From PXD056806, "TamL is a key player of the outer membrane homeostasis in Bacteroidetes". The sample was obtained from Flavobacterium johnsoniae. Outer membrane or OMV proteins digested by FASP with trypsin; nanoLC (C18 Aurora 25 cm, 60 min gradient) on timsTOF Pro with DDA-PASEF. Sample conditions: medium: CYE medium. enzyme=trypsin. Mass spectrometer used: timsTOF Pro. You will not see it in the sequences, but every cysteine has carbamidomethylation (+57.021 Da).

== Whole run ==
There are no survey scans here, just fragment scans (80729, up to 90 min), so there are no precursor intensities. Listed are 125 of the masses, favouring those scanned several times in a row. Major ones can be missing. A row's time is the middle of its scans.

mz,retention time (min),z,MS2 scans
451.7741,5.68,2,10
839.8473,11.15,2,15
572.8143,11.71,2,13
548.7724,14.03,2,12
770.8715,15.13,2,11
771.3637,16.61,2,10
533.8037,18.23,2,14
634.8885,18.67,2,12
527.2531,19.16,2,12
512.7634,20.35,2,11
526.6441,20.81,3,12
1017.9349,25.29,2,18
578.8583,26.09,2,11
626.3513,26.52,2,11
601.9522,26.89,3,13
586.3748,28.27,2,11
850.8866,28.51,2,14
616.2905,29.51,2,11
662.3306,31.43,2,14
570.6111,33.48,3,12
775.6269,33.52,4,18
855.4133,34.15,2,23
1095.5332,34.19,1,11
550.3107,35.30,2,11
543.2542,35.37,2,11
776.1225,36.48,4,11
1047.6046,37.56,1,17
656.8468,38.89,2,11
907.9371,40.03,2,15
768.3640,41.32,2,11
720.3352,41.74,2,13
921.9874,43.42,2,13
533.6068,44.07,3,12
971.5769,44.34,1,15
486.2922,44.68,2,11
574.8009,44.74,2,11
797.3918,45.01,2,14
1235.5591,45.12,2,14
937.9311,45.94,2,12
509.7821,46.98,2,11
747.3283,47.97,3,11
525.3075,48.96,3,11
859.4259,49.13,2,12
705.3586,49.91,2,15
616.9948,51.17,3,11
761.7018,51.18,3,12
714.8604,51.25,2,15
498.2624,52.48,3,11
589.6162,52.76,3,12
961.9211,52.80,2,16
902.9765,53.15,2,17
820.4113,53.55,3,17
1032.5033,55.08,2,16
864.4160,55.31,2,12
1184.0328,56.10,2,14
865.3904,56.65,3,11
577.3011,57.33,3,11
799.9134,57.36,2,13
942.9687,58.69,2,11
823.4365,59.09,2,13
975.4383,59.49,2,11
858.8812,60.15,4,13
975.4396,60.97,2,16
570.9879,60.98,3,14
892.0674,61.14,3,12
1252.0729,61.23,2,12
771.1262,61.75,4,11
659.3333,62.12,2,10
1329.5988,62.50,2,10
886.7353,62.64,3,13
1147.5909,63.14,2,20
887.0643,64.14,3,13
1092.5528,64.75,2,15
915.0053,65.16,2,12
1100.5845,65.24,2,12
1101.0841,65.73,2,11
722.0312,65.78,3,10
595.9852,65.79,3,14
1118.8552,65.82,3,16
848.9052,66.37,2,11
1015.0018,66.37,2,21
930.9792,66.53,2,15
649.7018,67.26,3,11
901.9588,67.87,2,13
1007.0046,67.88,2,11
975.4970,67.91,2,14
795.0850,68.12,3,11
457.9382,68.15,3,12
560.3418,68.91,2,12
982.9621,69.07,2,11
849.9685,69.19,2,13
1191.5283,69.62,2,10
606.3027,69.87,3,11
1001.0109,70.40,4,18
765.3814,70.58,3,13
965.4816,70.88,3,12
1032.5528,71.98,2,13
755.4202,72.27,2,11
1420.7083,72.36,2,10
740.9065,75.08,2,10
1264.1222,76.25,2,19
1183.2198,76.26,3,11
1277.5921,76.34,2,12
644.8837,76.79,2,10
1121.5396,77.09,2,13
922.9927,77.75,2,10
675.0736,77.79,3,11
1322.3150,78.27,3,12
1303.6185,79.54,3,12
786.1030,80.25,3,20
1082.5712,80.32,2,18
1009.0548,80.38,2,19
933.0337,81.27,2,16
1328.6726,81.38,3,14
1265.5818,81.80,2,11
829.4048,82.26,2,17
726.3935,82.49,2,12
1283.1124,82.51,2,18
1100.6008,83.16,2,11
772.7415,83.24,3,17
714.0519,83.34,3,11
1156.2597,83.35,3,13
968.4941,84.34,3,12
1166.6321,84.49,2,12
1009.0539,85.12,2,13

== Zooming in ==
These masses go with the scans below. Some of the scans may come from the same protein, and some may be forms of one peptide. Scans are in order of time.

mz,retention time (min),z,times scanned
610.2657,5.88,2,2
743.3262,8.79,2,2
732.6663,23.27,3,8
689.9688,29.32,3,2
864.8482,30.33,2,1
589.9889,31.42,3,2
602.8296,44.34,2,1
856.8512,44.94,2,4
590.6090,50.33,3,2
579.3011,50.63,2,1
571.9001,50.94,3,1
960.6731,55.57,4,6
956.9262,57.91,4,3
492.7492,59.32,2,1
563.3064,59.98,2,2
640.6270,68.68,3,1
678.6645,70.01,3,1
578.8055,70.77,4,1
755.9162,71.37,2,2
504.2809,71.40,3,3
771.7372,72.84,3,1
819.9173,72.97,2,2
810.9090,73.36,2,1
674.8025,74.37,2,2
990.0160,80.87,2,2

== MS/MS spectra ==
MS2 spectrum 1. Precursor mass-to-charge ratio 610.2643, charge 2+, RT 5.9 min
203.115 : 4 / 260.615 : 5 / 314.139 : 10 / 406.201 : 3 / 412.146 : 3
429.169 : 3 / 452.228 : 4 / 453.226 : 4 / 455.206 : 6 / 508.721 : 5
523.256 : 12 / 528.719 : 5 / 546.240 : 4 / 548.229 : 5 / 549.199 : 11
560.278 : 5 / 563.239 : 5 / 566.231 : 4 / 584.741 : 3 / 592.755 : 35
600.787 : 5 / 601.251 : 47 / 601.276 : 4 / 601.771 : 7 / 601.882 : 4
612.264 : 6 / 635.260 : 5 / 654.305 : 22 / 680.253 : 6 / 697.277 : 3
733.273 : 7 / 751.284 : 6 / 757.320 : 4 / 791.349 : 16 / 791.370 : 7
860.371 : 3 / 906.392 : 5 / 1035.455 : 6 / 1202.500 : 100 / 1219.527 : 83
Marked peaks:
b4-NH3 412.146
b4 429.169
y3 452.228
y4 523.256
y9 2+ 546.240
b5-H2O 548.229
b5-NH3 549.199
b5 566.231
p-H2O 2+ 601.251
y5 654.305
b6-NH3 680.253
b6 697.277
b7-NH3 751.284
y6 791.370
y7 906.392
p 1219.527
Proposed peptide: QGQN[Deamidated]HMAYNR (confidence 98%)

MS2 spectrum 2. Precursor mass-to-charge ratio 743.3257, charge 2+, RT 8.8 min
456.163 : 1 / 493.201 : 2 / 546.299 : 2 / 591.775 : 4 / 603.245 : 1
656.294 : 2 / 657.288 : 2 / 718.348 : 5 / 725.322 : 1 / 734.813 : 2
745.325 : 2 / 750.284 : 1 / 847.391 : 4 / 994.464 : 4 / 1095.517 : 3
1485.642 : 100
Marked peaks:
y4 546.299
y10 2+ 591.775
y11 2+ 656.294
y6 718.348
p-NH3 2+ 734.813
y7 847.391
y8 994.464
y9 1095.517
p 1485.642
Proposed peptide: SSESTFEGDNERK (confidence 99%)

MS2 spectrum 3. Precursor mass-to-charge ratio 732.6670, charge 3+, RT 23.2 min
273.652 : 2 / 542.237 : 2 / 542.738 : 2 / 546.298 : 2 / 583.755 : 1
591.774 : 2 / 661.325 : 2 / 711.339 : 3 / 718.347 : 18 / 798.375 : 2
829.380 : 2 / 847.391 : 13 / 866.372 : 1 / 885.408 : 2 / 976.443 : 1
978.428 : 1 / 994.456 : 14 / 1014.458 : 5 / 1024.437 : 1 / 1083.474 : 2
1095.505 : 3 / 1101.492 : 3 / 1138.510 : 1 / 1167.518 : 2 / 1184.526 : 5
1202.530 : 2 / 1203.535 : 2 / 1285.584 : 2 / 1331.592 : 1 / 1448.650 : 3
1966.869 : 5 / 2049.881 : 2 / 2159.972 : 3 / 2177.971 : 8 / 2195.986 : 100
Against scan 2, the neutral mass is about 710.34 Da heavier. Recurring here: scan 2's y4, y6, y7, y8, y9 and y10 2+.
Marked peaks:
y4 2+ 273.652
b9-H2O 2+ 542.237
b9-H2O 2+ isotope 542.738
y4 546.298
y10 2+ 591.774
y5 661.325
b5 711.339
y6 718.347
b6 798.375
y7-H2O 829.380
y7 847.391
b7 885.408
y8-H2O 976.443
y8 994.456
b8 1014.458
b9-H2O 1083.474
y9 1095.505
b9 1101.492
b10-H2O 1184.526
b10 1202.530
b10 isotope 1203.535
b11-H2O 1331.592
b17 2049.881
p 2195.986
Proposed peptide: IDRYYSSESTFEGDNERK (confidence 99%)

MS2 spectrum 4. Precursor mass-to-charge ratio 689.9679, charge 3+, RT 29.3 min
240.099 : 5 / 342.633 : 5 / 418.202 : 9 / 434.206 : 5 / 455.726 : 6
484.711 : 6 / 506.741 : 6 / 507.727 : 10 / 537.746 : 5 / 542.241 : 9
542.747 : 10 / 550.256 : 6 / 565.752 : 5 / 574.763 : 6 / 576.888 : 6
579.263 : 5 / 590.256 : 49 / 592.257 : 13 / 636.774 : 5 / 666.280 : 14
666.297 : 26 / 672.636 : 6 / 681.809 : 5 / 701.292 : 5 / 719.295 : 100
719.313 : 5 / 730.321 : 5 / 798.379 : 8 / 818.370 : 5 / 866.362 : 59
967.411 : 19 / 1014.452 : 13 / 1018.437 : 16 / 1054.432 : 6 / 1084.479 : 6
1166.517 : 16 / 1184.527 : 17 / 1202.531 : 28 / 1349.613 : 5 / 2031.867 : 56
Against scan 3, this peptide measures about 128.10 Da lighter. The peaks in common include that scan's b6, b8 and b10. Shifted by that mass: scan 3's y4 to 418.202 (y3 here), y6 to 590.256 (y5 here), y7 to 719.295 (y6 here), y8 to 866.362 (y7 here), y9 to 967.411 (y8 here).
Marked peaks:
y3 418.202
b7-H2O 2+ 434.206
b8 2+ 507.727
b9-H2O 2+ 542.241
b9-H2O 2+ isotope 542.747
y5 590.256
y10 2+ 592.257
b11-H2O 2+ 666.297
y6-H2O 701.292
y6 719.295
b6 798.379
y7 866.362
y8 967.411
b8 1014.452
y9 1054.432
b9-NH3 1084.479
b10-H2O 1184.527
b10 1202.531
b11 1349.613
Proposed peptide: IDRYYSSESTFEGDNER (confidence 99%)

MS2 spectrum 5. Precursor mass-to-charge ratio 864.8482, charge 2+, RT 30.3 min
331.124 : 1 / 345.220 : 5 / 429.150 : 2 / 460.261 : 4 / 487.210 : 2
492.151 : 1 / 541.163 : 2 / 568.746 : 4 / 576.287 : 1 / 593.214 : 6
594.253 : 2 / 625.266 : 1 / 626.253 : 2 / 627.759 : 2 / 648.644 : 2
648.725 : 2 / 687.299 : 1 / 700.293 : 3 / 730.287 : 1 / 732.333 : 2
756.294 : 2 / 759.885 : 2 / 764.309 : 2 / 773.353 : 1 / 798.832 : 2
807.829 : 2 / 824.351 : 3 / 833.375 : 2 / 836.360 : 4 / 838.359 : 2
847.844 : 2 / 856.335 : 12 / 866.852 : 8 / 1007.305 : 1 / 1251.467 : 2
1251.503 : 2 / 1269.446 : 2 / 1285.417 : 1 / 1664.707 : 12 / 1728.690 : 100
Marked peaks:
b3 331.124
y3 345.220
y8 2+ 487.210
y9 2+ 568.746
b5 593.214
y10-CH4SO 2+ 594.253
y10 2+ 626.253
b6 756.294
y12 2+ 764.309
y13-H2O 2+ 798.832
y13 2+ 807.829
y7 836.360
p-NH3 2+ 856.335
y10 1251.503
b10 1269.446
p 1728.690
Proposed peptide: NSEFDYHM[Oxidation]NDDLGR (confidence 99%)

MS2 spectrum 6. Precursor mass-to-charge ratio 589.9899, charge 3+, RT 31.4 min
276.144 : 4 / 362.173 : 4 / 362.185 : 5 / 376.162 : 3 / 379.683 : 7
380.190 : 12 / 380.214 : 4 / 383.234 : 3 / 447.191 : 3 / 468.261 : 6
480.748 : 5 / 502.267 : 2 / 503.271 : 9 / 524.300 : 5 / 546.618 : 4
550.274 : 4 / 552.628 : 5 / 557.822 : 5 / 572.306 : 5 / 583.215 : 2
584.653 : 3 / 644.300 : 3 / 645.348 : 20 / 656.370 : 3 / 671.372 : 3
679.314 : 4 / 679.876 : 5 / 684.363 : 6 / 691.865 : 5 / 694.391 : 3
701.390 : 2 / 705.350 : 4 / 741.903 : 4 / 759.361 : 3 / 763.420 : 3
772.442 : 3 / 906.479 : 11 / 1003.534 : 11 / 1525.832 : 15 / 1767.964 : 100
Marked peaks:
b3-H2O 362.185
b3 380.190
y3 383.234
y8 2+ 502.267
y11 2+ 645.348
b12-H2O 2+ 684.363
y13 2+ 763.420
y7 906.479
y8 1003.534
y13 1525.832
Proposed peptide: LEHVGTKPNVFYHVK (confidence 90%)

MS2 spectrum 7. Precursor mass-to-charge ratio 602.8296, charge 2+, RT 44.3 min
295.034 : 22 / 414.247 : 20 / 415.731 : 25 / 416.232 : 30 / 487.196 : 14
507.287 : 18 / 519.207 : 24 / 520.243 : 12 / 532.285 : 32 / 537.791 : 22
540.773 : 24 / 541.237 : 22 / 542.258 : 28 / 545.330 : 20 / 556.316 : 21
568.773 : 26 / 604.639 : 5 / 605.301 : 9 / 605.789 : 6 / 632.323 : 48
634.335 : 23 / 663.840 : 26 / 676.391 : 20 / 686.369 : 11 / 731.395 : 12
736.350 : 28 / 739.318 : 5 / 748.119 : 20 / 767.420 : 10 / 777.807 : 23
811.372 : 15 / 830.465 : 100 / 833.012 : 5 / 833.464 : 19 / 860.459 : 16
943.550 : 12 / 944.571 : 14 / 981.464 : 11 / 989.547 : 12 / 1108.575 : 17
Marked peaks:
y8 2+ 415.731
y10-NH3 2+ 507.287
y6 632.323
y7 731.395
y8 830.465
y9 943.550
Proposed peptide: SSSIVVIAEGDK (confidence 65%)

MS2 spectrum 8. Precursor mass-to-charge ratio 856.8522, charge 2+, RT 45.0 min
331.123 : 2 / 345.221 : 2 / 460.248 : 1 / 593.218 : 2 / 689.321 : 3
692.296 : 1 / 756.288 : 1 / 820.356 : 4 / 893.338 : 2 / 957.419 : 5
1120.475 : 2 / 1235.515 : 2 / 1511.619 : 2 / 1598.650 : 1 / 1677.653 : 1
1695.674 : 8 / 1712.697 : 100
Relative to scan 5, this peptide measures about 15.99 Da lighter. Recurring here: scan 5's b3, b5, b6 and y3. Shifted by that mass: that scan's y7 to 820.356, y10 to 1235.515.
Marked peaks:
b3 331.123
y3 345.221
y4 460.248
b5 593.218
y6 689.321
b6 756.288
y7 820.356
b7 893.338
y8 957.419
y9 1120.475
y10 1235.515
y12 1511.619
y13 1598.650
p 1712.697
Proposed peptide: NSEFDYHMNDDLGR (confidence 99%)

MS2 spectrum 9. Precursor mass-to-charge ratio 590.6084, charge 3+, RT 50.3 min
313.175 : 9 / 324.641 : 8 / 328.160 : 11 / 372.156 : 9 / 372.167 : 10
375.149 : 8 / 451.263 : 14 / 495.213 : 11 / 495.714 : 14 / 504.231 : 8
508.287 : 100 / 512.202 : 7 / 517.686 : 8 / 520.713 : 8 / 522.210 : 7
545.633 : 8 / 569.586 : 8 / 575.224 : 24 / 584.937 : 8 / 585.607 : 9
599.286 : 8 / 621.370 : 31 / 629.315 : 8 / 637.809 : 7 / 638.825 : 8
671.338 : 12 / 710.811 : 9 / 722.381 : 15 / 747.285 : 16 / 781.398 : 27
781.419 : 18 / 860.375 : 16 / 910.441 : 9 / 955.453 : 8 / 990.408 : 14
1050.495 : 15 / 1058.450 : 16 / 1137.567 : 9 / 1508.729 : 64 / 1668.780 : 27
Marked peaks:
internal AYH 372.167
y3 451.263
b8 2+ 495.213
b8 2+ isotope 495.714
y4 508.287
b9 2+ 575.224
p-NH3 3+ 584.937
y5 621.370
y10 2+ 637.809
b6 747.285
y6 781.398
b7 860.375
y7 910.441
y9 1137.567
y12 1508.729
Proposed peptide: TCAYHNIECIGIYR (confidence 99%)

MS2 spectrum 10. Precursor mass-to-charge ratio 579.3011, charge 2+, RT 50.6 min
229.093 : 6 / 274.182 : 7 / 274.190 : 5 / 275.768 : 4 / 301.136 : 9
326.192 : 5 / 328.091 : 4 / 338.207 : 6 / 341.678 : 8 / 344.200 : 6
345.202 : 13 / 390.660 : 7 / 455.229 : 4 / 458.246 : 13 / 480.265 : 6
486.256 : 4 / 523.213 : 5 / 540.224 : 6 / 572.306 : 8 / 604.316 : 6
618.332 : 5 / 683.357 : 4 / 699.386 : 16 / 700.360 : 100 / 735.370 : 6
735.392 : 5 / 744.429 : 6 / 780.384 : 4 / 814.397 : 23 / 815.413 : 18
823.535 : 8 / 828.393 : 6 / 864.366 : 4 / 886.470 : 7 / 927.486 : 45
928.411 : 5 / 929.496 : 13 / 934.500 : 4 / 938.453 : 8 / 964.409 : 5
Marked peaks:
y2 274.190
b3-H2O 326.192
y6-H2O 2+ 341.678
b3 344.200
b4 458.246
y6 700.360
y7 814.397
y8 927.486
Proposed peptide: MVLNPDVN[Deamidated]VR (confidence 50%)

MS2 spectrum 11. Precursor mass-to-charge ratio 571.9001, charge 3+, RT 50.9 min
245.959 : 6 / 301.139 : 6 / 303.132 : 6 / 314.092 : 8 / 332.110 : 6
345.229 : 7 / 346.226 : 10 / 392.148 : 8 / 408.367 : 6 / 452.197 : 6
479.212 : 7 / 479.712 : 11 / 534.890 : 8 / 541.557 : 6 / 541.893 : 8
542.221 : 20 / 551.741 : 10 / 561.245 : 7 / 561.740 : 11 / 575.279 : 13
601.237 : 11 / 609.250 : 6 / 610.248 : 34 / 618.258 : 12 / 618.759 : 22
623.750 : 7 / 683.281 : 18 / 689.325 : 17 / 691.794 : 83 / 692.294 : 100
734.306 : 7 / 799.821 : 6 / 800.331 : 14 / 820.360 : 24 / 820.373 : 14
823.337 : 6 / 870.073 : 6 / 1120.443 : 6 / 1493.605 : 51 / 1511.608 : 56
Against scan 8, the neutral mass is about 0.99 Da heavier. Shared peaks include that scan's y3, y6, y7 and y12. Shifted by that mass: that scan's b3 to 332.110.
Marked peaks:
b3 332.110
y3 345.229
internal EFD 392.148
y8 2+ 479.212
y9-H2O 2+ 551.741
y5 575.279
y10-H2O 2+ 609.250
y10 2+ 618.258
y11-NH3 2+ 683.281
y6 689.325
y11 2+ 691.794
y11 2+ isotope 692.294
y13 2+ 799.821
y7 820.360
y12-H2O 1493.605
y12 1511.608
Proposed peptide: N[Deamidated]SEFDYHMNDDLGR (confidence 90%)

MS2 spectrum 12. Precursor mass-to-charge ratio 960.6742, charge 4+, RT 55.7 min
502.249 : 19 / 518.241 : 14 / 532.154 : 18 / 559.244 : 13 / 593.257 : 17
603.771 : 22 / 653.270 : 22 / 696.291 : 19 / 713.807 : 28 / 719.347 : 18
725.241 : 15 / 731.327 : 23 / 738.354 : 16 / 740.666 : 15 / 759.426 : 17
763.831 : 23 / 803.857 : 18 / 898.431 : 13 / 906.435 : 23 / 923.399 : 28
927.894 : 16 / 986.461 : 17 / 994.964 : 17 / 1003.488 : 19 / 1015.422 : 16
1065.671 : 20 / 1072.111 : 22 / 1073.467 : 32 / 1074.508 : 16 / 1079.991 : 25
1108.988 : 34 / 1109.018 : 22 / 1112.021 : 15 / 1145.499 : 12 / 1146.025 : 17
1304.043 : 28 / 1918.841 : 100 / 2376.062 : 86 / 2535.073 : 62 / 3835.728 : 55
Marked peaks:
b9 2+ 502.249
y13 2+ 719.347
y17 2+ 906.435
b17 2+ 927.894
b9-NH3 986.461
b9 1003.488
y20 2+ 1073.467
b10 1074.508
y21 2+ 1108.988
b25 2+ 1304.043
y24 2535.073
Proposed peptide: VVGKDEFNNACACSAACSSGAM[Oxidation]VFGDVNDKESEVAK (confidence 90%)

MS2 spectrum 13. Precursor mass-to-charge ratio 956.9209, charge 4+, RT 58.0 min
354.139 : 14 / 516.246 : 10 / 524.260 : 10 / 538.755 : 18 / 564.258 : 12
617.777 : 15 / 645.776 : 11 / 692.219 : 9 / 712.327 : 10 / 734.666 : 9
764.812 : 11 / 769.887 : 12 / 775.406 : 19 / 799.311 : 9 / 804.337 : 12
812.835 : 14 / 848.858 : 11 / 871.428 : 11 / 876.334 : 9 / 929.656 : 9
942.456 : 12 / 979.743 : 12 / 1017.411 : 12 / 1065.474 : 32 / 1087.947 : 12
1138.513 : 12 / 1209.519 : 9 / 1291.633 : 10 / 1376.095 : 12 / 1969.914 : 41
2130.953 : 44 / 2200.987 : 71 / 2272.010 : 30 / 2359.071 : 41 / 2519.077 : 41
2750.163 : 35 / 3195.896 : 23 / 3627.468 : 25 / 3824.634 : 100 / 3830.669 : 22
Marked peaks:
b11 2+ 617.777
b7 775.406
b8-H2O 871.428
y20 2+ 1065.474
y19 1969.914
y21 2200.987
y22 2272.010
y23 2359.071
y24 2519.077
y26 2750.163
Proposed peptide: VVGKDEFNNACACSAACSSGAMVFGDVNDKESEVAK via the M+1 peak (confidence 65%) or VVGKDEFNN[Deamidated]ACACSAACSSGAMVFGDVNDKESEVAK (confidence 10%)

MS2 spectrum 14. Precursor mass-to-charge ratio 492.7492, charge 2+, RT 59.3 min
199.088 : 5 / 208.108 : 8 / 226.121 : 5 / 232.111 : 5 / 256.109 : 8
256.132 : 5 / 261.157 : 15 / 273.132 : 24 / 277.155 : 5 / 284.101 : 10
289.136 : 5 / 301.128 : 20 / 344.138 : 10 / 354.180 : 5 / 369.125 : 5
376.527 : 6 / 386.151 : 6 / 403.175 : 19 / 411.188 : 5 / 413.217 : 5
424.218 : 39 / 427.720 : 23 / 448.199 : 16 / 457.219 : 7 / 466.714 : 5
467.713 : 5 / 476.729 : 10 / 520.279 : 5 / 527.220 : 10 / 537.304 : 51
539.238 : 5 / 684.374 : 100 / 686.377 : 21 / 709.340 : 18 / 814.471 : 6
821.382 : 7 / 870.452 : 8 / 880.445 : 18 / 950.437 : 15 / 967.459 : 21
Marked peaks:
y2 261.157
a2 273.132
internal LY 277.155
b2-NH3 284.101
b2 301.128
y3 424.218
b3 448.199
y4-NH3 520.279
y4 537.304
y5 684.374
y6 870.452
Proposed peptide: NWFLYNK (confidence 99%)

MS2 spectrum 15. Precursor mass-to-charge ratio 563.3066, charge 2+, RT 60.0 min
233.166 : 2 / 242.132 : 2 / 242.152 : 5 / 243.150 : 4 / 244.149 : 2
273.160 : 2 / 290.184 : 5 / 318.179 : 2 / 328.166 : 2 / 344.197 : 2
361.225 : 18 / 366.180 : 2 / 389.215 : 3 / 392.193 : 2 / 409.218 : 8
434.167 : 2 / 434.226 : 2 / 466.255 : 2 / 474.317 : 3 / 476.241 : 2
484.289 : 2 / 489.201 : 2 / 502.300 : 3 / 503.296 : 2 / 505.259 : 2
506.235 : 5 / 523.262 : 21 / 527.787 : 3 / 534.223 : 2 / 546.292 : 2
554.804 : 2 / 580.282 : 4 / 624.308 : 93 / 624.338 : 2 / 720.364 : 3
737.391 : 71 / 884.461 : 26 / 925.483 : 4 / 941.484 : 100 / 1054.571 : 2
Marked peaks:
b3 242.152
internal LGF 318.179
a4 361.225
b4 389.215
y3-NH3 392.193
y3 409.218
y7-NH3 2+ 434.226
b5-H2O 484.289
b5 502.300
y4-NH3 506.235
y4 523.262
y9 2+ 527.787
y5 624.308
y6-NH3 720.364
y6 737.391
y7 884.461
y8 941.484
y9 1054.571
Proposed peptide: ALGFITNYAR (confidence 99%)

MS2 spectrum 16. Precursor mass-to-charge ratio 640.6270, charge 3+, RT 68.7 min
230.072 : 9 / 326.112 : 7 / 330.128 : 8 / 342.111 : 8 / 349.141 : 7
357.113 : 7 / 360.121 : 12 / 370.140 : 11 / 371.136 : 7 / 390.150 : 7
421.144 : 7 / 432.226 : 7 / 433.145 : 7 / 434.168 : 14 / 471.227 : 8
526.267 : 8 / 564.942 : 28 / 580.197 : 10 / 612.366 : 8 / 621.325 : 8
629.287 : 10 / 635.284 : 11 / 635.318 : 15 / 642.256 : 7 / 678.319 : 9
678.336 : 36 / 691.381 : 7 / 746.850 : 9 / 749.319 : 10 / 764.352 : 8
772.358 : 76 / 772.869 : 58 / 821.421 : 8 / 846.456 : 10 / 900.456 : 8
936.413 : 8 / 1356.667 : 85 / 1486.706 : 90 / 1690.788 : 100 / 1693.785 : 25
Marked peaks:
b3-NH3 360.121
b4 434.168
y11 2+ 678.336
y12 1486.706
y14 1690.788
Proposed peptide: DNFGMDFYALRDEAQK (confidence 90%)

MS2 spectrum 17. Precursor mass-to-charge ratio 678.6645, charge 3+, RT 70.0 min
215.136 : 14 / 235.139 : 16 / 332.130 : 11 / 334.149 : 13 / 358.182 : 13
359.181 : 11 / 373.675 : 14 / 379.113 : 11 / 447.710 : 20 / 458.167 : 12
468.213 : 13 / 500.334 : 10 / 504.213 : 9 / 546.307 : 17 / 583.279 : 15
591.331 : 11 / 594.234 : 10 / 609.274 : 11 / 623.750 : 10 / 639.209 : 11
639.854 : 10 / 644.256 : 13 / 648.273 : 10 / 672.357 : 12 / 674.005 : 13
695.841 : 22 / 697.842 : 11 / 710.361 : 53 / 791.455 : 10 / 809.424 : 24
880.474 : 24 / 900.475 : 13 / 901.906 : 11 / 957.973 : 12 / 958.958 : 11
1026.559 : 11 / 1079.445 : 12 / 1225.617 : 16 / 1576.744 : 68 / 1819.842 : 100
Marked peaks:
b2 215.136
y12 2+ 695.841
y6 710.361
y7 809.424
y8 880.474
y15-NH3 2+ 901.906
y16-H2O 2+ 957.973
y11-H2O 1225.617
y13 1576.744
y15 1819.842
Proposed peptide: TLDQWFAEYAVSHQNPK (confidence 90%)

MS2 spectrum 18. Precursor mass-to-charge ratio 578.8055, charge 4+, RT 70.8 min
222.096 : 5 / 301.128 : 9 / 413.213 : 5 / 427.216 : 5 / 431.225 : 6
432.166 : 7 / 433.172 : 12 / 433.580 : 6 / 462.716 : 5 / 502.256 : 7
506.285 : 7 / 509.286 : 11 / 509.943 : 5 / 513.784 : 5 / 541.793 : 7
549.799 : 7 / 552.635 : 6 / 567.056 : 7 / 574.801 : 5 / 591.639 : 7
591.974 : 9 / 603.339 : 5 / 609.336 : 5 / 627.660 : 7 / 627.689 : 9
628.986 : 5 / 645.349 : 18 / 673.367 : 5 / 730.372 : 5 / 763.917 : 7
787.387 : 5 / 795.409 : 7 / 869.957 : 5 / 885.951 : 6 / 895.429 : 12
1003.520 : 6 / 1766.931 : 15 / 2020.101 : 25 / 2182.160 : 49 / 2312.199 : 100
Marked peaks:
b3 432.166
b7 2+ 462.716
y13 3+ 509.286
y16 3+ 627.689
y11 2+ 645.349
y17 3+ 673.367
b6 787.387
y8 1003.520
b15 1766.931
p 2312.199
Proposed peptide: MYHLLEHVGTKPNVFYHVK (confidence 90%)

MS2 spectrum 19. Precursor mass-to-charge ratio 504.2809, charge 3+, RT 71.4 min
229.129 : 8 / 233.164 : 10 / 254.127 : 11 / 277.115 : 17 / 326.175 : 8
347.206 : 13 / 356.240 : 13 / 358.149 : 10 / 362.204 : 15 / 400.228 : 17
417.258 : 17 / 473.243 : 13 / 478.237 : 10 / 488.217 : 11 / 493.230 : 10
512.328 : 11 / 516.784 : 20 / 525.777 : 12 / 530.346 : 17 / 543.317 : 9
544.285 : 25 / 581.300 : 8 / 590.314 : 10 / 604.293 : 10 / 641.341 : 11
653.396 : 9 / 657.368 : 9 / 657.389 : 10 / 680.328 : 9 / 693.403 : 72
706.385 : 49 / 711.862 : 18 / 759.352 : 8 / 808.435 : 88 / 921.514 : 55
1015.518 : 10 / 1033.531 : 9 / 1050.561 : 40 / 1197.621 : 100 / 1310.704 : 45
Marked peaks:
y5 2+ 347.206
y3-NH3 400.228
y3 417.258
y4-H2O 512.328
y8-H2O 2+ 516.784
y8 2+ 525.777
y4 530.346
b5 590.314
y5 693.403
y11 2+ 706.385
y6 808.435
y7 921.514
y8-NH3 1033.531
y8 1050.561
y9 1197.621
y10 1310.704
Proposed peptide: VTLFELDYLNRK (confidence 99%)

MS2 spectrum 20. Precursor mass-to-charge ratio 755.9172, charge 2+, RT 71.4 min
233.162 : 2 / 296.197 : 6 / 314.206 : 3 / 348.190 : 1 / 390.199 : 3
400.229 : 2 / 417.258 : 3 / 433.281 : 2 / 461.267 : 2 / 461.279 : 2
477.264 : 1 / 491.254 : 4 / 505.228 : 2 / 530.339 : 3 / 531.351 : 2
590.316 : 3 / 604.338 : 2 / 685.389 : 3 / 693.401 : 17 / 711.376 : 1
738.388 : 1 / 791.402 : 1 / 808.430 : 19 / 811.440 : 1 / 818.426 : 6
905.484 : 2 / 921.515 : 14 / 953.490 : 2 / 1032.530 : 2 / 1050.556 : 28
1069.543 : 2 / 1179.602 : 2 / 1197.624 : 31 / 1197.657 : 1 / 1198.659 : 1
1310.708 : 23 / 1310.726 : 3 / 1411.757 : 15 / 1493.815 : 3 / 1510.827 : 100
The same neutral mass as scan 19, at another charge and at about the same time. The peaks in common include scan 19's y3, y4, y5, y6, y7, y8, y9 and y10.
Marked peaks:
b3-H2O 296.197
b3 314.206
internal LFE 390.199
y3-NH3 400.229
y3 417.258
a4 433.281
y7 2+ 461.267
b4 461.279
internal FELD 505.228
y4 530.339
b5 590.316
b6-H2O 685.389
y5 693.401
y6-NH3 791.402
y6 808.430
b7 818.426
y7 921.515
y8 1050.556
y9-H2O 1179.602
y9 1197.624
y10 1310.708
y11 1411.757
p 1510.827
Proposed peptide: VTLFELDYLNRK (confidence 99%)

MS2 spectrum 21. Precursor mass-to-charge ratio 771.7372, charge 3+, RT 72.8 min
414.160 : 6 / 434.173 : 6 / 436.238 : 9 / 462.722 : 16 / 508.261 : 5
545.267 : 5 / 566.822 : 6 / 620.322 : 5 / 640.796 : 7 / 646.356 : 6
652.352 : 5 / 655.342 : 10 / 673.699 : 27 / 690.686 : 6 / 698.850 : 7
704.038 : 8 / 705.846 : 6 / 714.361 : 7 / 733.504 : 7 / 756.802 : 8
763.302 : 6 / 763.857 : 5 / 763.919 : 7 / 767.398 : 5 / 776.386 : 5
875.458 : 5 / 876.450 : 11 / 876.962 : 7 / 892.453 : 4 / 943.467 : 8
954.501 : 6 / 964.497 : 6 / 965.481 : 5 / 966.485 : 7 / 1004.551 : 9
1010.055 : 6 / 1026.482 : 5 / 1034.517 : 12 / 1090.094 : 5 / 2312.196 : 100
Marked peaks:
b3-H2O 414.160
b7 2+ 462.722
b4 545.267
y9 2+ 566.822
b11 2+ 655.342
y13 2+ 763.919
b15-H2O 2+ 875.458
y15-NH3 2+ 876.450
y17 2+ 1010.055
b17 2+ 1034.517
Proposed peptide: MYHLLEHVGTKPN[Deamidated]VFYHVK (confidence 55%)

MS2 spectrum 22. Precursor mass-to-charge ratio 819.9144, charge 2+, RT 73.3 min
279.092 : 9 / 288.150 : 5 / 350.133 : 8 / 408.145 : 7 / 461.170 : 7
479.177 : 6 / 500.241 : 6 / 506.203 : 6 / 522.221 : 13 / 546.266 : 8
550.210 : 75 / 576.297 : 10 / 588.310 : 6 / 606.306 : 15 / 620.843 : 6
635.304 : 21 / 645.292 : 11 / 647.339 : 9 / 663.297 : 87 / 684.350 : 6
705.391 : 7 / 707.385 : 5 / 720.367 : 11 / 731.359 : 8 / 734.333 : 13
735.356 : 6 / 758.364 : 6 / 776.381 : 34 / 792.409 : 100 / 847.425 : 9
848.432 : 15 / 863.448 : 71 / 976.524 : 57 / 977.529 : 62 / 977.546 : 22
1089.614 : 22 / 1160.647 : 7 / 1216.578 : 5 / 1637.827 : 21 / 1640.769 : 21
Marked peaks:
internal YDA 350.133
b4-H2O 461.170
b4 479.177
a5 522.221
b5 550.210
y6 606.306
a6 635.304
b6-H2O 645.292
b6 663.297
b7-H2O 758.364
b7 776.381
y8 792.409
b8 847.425
y9 863.448
y10 976.524
y10 isotope 977.529
y11 1089.614
y12 1160.647
Proposed peptide: AEYDAILASVTDATAK (confidence 90%)

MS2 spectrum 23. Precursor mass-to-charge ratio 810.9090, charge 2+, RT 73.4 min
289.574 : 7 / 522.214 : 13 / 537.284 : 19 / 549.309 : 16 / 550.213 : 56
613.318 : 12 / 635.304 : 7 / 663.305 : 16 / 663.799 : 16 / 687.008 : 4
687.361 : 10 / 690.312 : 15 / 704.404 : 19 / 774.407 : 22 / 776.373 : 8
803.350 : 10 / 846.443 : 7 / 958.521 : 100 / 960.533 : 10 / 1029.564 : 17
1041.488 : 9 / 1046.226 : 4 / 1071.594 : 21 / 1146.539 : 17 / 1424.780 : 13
Marked peaks:
b5 550.213
a6 635.304
b6 663.305
y7 687.361
y8 774.407
b7 776.373
y10 958.521
y11 1071.594
Proposed peptide: AEYDAILASVT[Dehydrated]DATAK (confidence 15%) or AEYDAILASVTDAT[Dehydrated]AK (confidence 15%) or AEYDAILASVTD[Dehydrated]ATAK (confidence 5%)
The doubt is over which residue is modified.

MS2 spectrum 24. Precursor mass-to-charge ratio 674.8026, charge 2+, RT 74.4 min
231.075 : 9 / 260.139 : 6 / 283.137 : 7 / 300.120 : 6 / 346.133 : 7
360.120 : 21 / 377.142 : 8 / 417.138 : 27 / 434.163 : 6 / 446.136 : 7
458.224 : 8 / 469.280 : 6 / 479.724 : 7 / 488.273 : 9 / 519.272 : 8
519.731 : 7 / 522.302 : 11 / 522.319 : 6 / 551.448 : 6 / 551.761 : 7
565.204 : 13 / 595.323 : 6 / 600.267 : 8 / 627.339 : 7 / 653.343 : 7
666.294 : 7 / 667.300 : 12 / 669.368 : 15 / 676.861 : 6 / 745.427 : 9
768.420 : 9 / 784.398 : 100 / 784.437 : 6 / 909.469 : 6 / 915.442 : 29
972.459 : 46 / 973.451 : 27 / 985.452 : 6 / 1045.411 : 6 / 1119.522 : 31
Against scan 16, this peptide measures about 571.27 Da lighter. The peaks in common include that scan's b4. Moved by the same mass: that scan's y12 to 915.442 (y7 here), y14 to 1119.522 (y9 here).
Marked peaks:
b3-NH3 360.120
b3 377.142
b4-NH3 417.138
b4 434.163
y7 2+ 458.224
y4 522.302
y9-NH3 2+ 551.761
b5 565.204
p-NH3 2+ 666.294
y5 669.368
y6 784.398
y7 915.442
y8 972.459
y9 1119.522
Proposed peptide: DNFGMDFYALR (confidence 99%)

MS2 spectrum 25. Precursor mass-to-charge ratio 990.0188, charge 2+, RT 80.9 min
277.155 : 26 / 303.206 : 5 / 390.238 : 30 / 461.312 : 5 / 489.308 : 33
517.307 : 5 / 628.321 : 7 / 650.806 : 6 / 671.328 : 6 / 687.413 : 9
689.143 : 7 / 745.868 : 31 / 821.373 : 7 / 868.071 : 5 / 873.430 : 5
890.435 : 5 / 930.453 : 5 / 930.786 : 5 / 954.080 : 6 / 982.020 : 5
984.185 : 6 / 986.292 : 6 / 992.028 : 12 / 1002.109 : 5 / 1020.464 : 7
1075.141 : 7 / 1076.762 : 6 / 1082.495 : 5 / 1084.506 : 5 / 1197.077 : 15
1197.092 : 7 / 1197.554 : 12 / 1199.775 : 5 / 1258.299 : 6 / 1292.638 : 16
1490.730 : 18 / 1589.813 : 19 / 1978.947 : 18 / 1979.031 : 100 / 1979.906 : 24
Marked peaks:
b2 277.155
b3 390.238
a4 461.312
b4 489.308
b6 687.413
y13 2+ 745.868
y9 1082.495
y11 1292.638
y13 1490.730
y14 1589.813
p 1979.031
Proposed peptide: LYIVPTPIGNLEDMTFR (confidence 90%)

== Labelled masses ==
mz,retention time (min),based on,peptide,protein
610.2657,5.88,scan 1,QGQN[Deamidated]HMAYNR,"4Fe-4S ferredoxin, iron-sulfur binding domain protein (A5FJF2)"
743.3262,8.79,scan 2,SSESTFEGDNERK,"4Fe-4S ferredoxin, iron-sulfur binding domain protein (A5FJF2)"
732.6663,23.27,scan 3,IDRYYSSESTFEGDNERK,"4Fe-4S ferredoxin, iron-sulfur binding domain protein (A5FJF2)"
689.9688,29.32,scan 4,IDRYYSSESTFEGDNER,"4Fe-4S ferredoxin, iron-sulfur binding domain protein (A5FJF2)"
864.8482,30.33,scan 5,NSEFDYHM[Oxidation]NDDLGR,"4Fe-4S ferredoxin, iron-sulfur binding domain protein (A5FJF2)"
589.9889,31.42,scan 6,LEHVGTKPNVFYHVK,"4Fe-4S ferredoxin, iron-sulfur binding domain protein (A5FJF2)"
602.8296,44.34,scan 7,SSSIVVIAEGDK (uncertain),"pfkA, if the peptide is right"
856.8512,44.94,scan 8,NSEFDYHMNDDLGR,"4Fe-4S ferredoxin, iron-sulfur binding domain protein (A5FJF2)"
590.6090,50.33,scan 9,TCAYHNIECIGIYR,pfkA
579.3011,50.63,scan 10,MVLNPDVN[Deamidated]VR (only a guess),"4Fe-4S ferredoxin, iron-sulfur binding domain protein (A5FJF2), if the peptide is right"
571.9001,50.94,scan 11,N[Deamidated]SEFDYHMNDDLGR,"4Fe-4S ferredoxin, iron-sulfur binding domain protein (A5FJF2)"
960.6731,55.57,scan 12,VVGKDEFNNACACSAACSSGAM[Oxidation]VFGDVNDKESEVAK,"4Fe-4S ferredoxin, iron-sulfur binding domain protein (A5FJF2)"
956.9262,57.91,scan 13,VVGKDEFNNACACSAACSSGAMVFGDVNDKESEVAK via the M+1 peak (uncertain),"4Fe-4S ferredoxin, iron-sulfur binding domain protein (A5FJF2), if the peptide is right"
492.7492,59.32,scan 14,NWFLYNK,"4Fe-4S ferredoxin, iron-sulfur binding domain protein (A5FJF2)"
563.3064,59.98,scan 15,ALGFITNYAR,Substrate import-associated zinc metallohydrolase lipoprotein (A0A1M5SS23)
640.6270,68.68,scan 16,DNFGMDFYALRDEAQK,Substrate import-associated zinc metallohydrolase lipoprotein (A0A1M5SS23)
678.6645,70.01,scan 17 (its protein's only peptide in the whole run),TLDQWFAEYAVSHQNPK,DUF962 domain-containing protein (A0A1J7BTE9) (rests on one peptide)
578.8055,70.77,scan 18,MYHLLEHVGTKPNVFYHVK,"4Fe-4S ferredoxin, iron-sulfur binding domain protein (A5FJF2)"
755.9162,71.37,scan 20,VTLFELDYLNRK,Substrate import-associated zinc metallohydrolase lipoprotein (A0A1M5SS23)
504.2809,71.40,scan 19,VTLFELDYLNRK,Substrate import-associated zinc metallohydrolase lipoprotein (A0A1M5SS23)
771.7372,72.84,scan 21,MYHLLEHVGTKPN[Deamidated]VFYHVK (uncertain),"4Fe-4S ferredoxin, iron-sulfur binding domain protein (A5FJF2), if the peptide is right"
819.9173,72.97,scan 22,AEYDAILASVTDATAK,Substrate import-associated zinc metallohydrolase lipoprotein (A0A1M5SS23)
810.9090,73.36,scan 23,AEYDAILASVT[Dehydrated]DATAK (only a guess),"Substrate import-associated zinc metallohydrolase lipoprotein (A0A1M5SS23), if the peptide is right"
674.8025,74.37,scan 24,DNFGMDFYALR,Substrate import-associated zinc metallohydrolase lipoprotein (A0A1M5SS23)
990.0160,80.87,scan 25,LYIVPTPIGNLEDMTFR,rsmI

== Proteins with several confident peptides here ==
- Scans 1, 2, 3, 4, 5, 6, 8, 11, 12, 14 and 18: 9 peptides of 4Fe-4S ferredoxin, iron-sulfur binding domain protein (Fjoh_1635, A5FJF2). These scans cover residues 798-815, 869-878, 897-917, 955-990 and 997-1015 of its 1019 residues. Scans 10, 13 and 21 may belong here too.
- Scans 15, 16, 19, 20, 22 and 24: 5 peptides of Substrate import-associated zinc metallohydrolase lipoprotein (SAMN05444388_11093, A0A1M5SS23). These scans cover residues 141-152, 205-214, 234-249 and 265-280 of its 288 residues. Scan 23 may belong here too.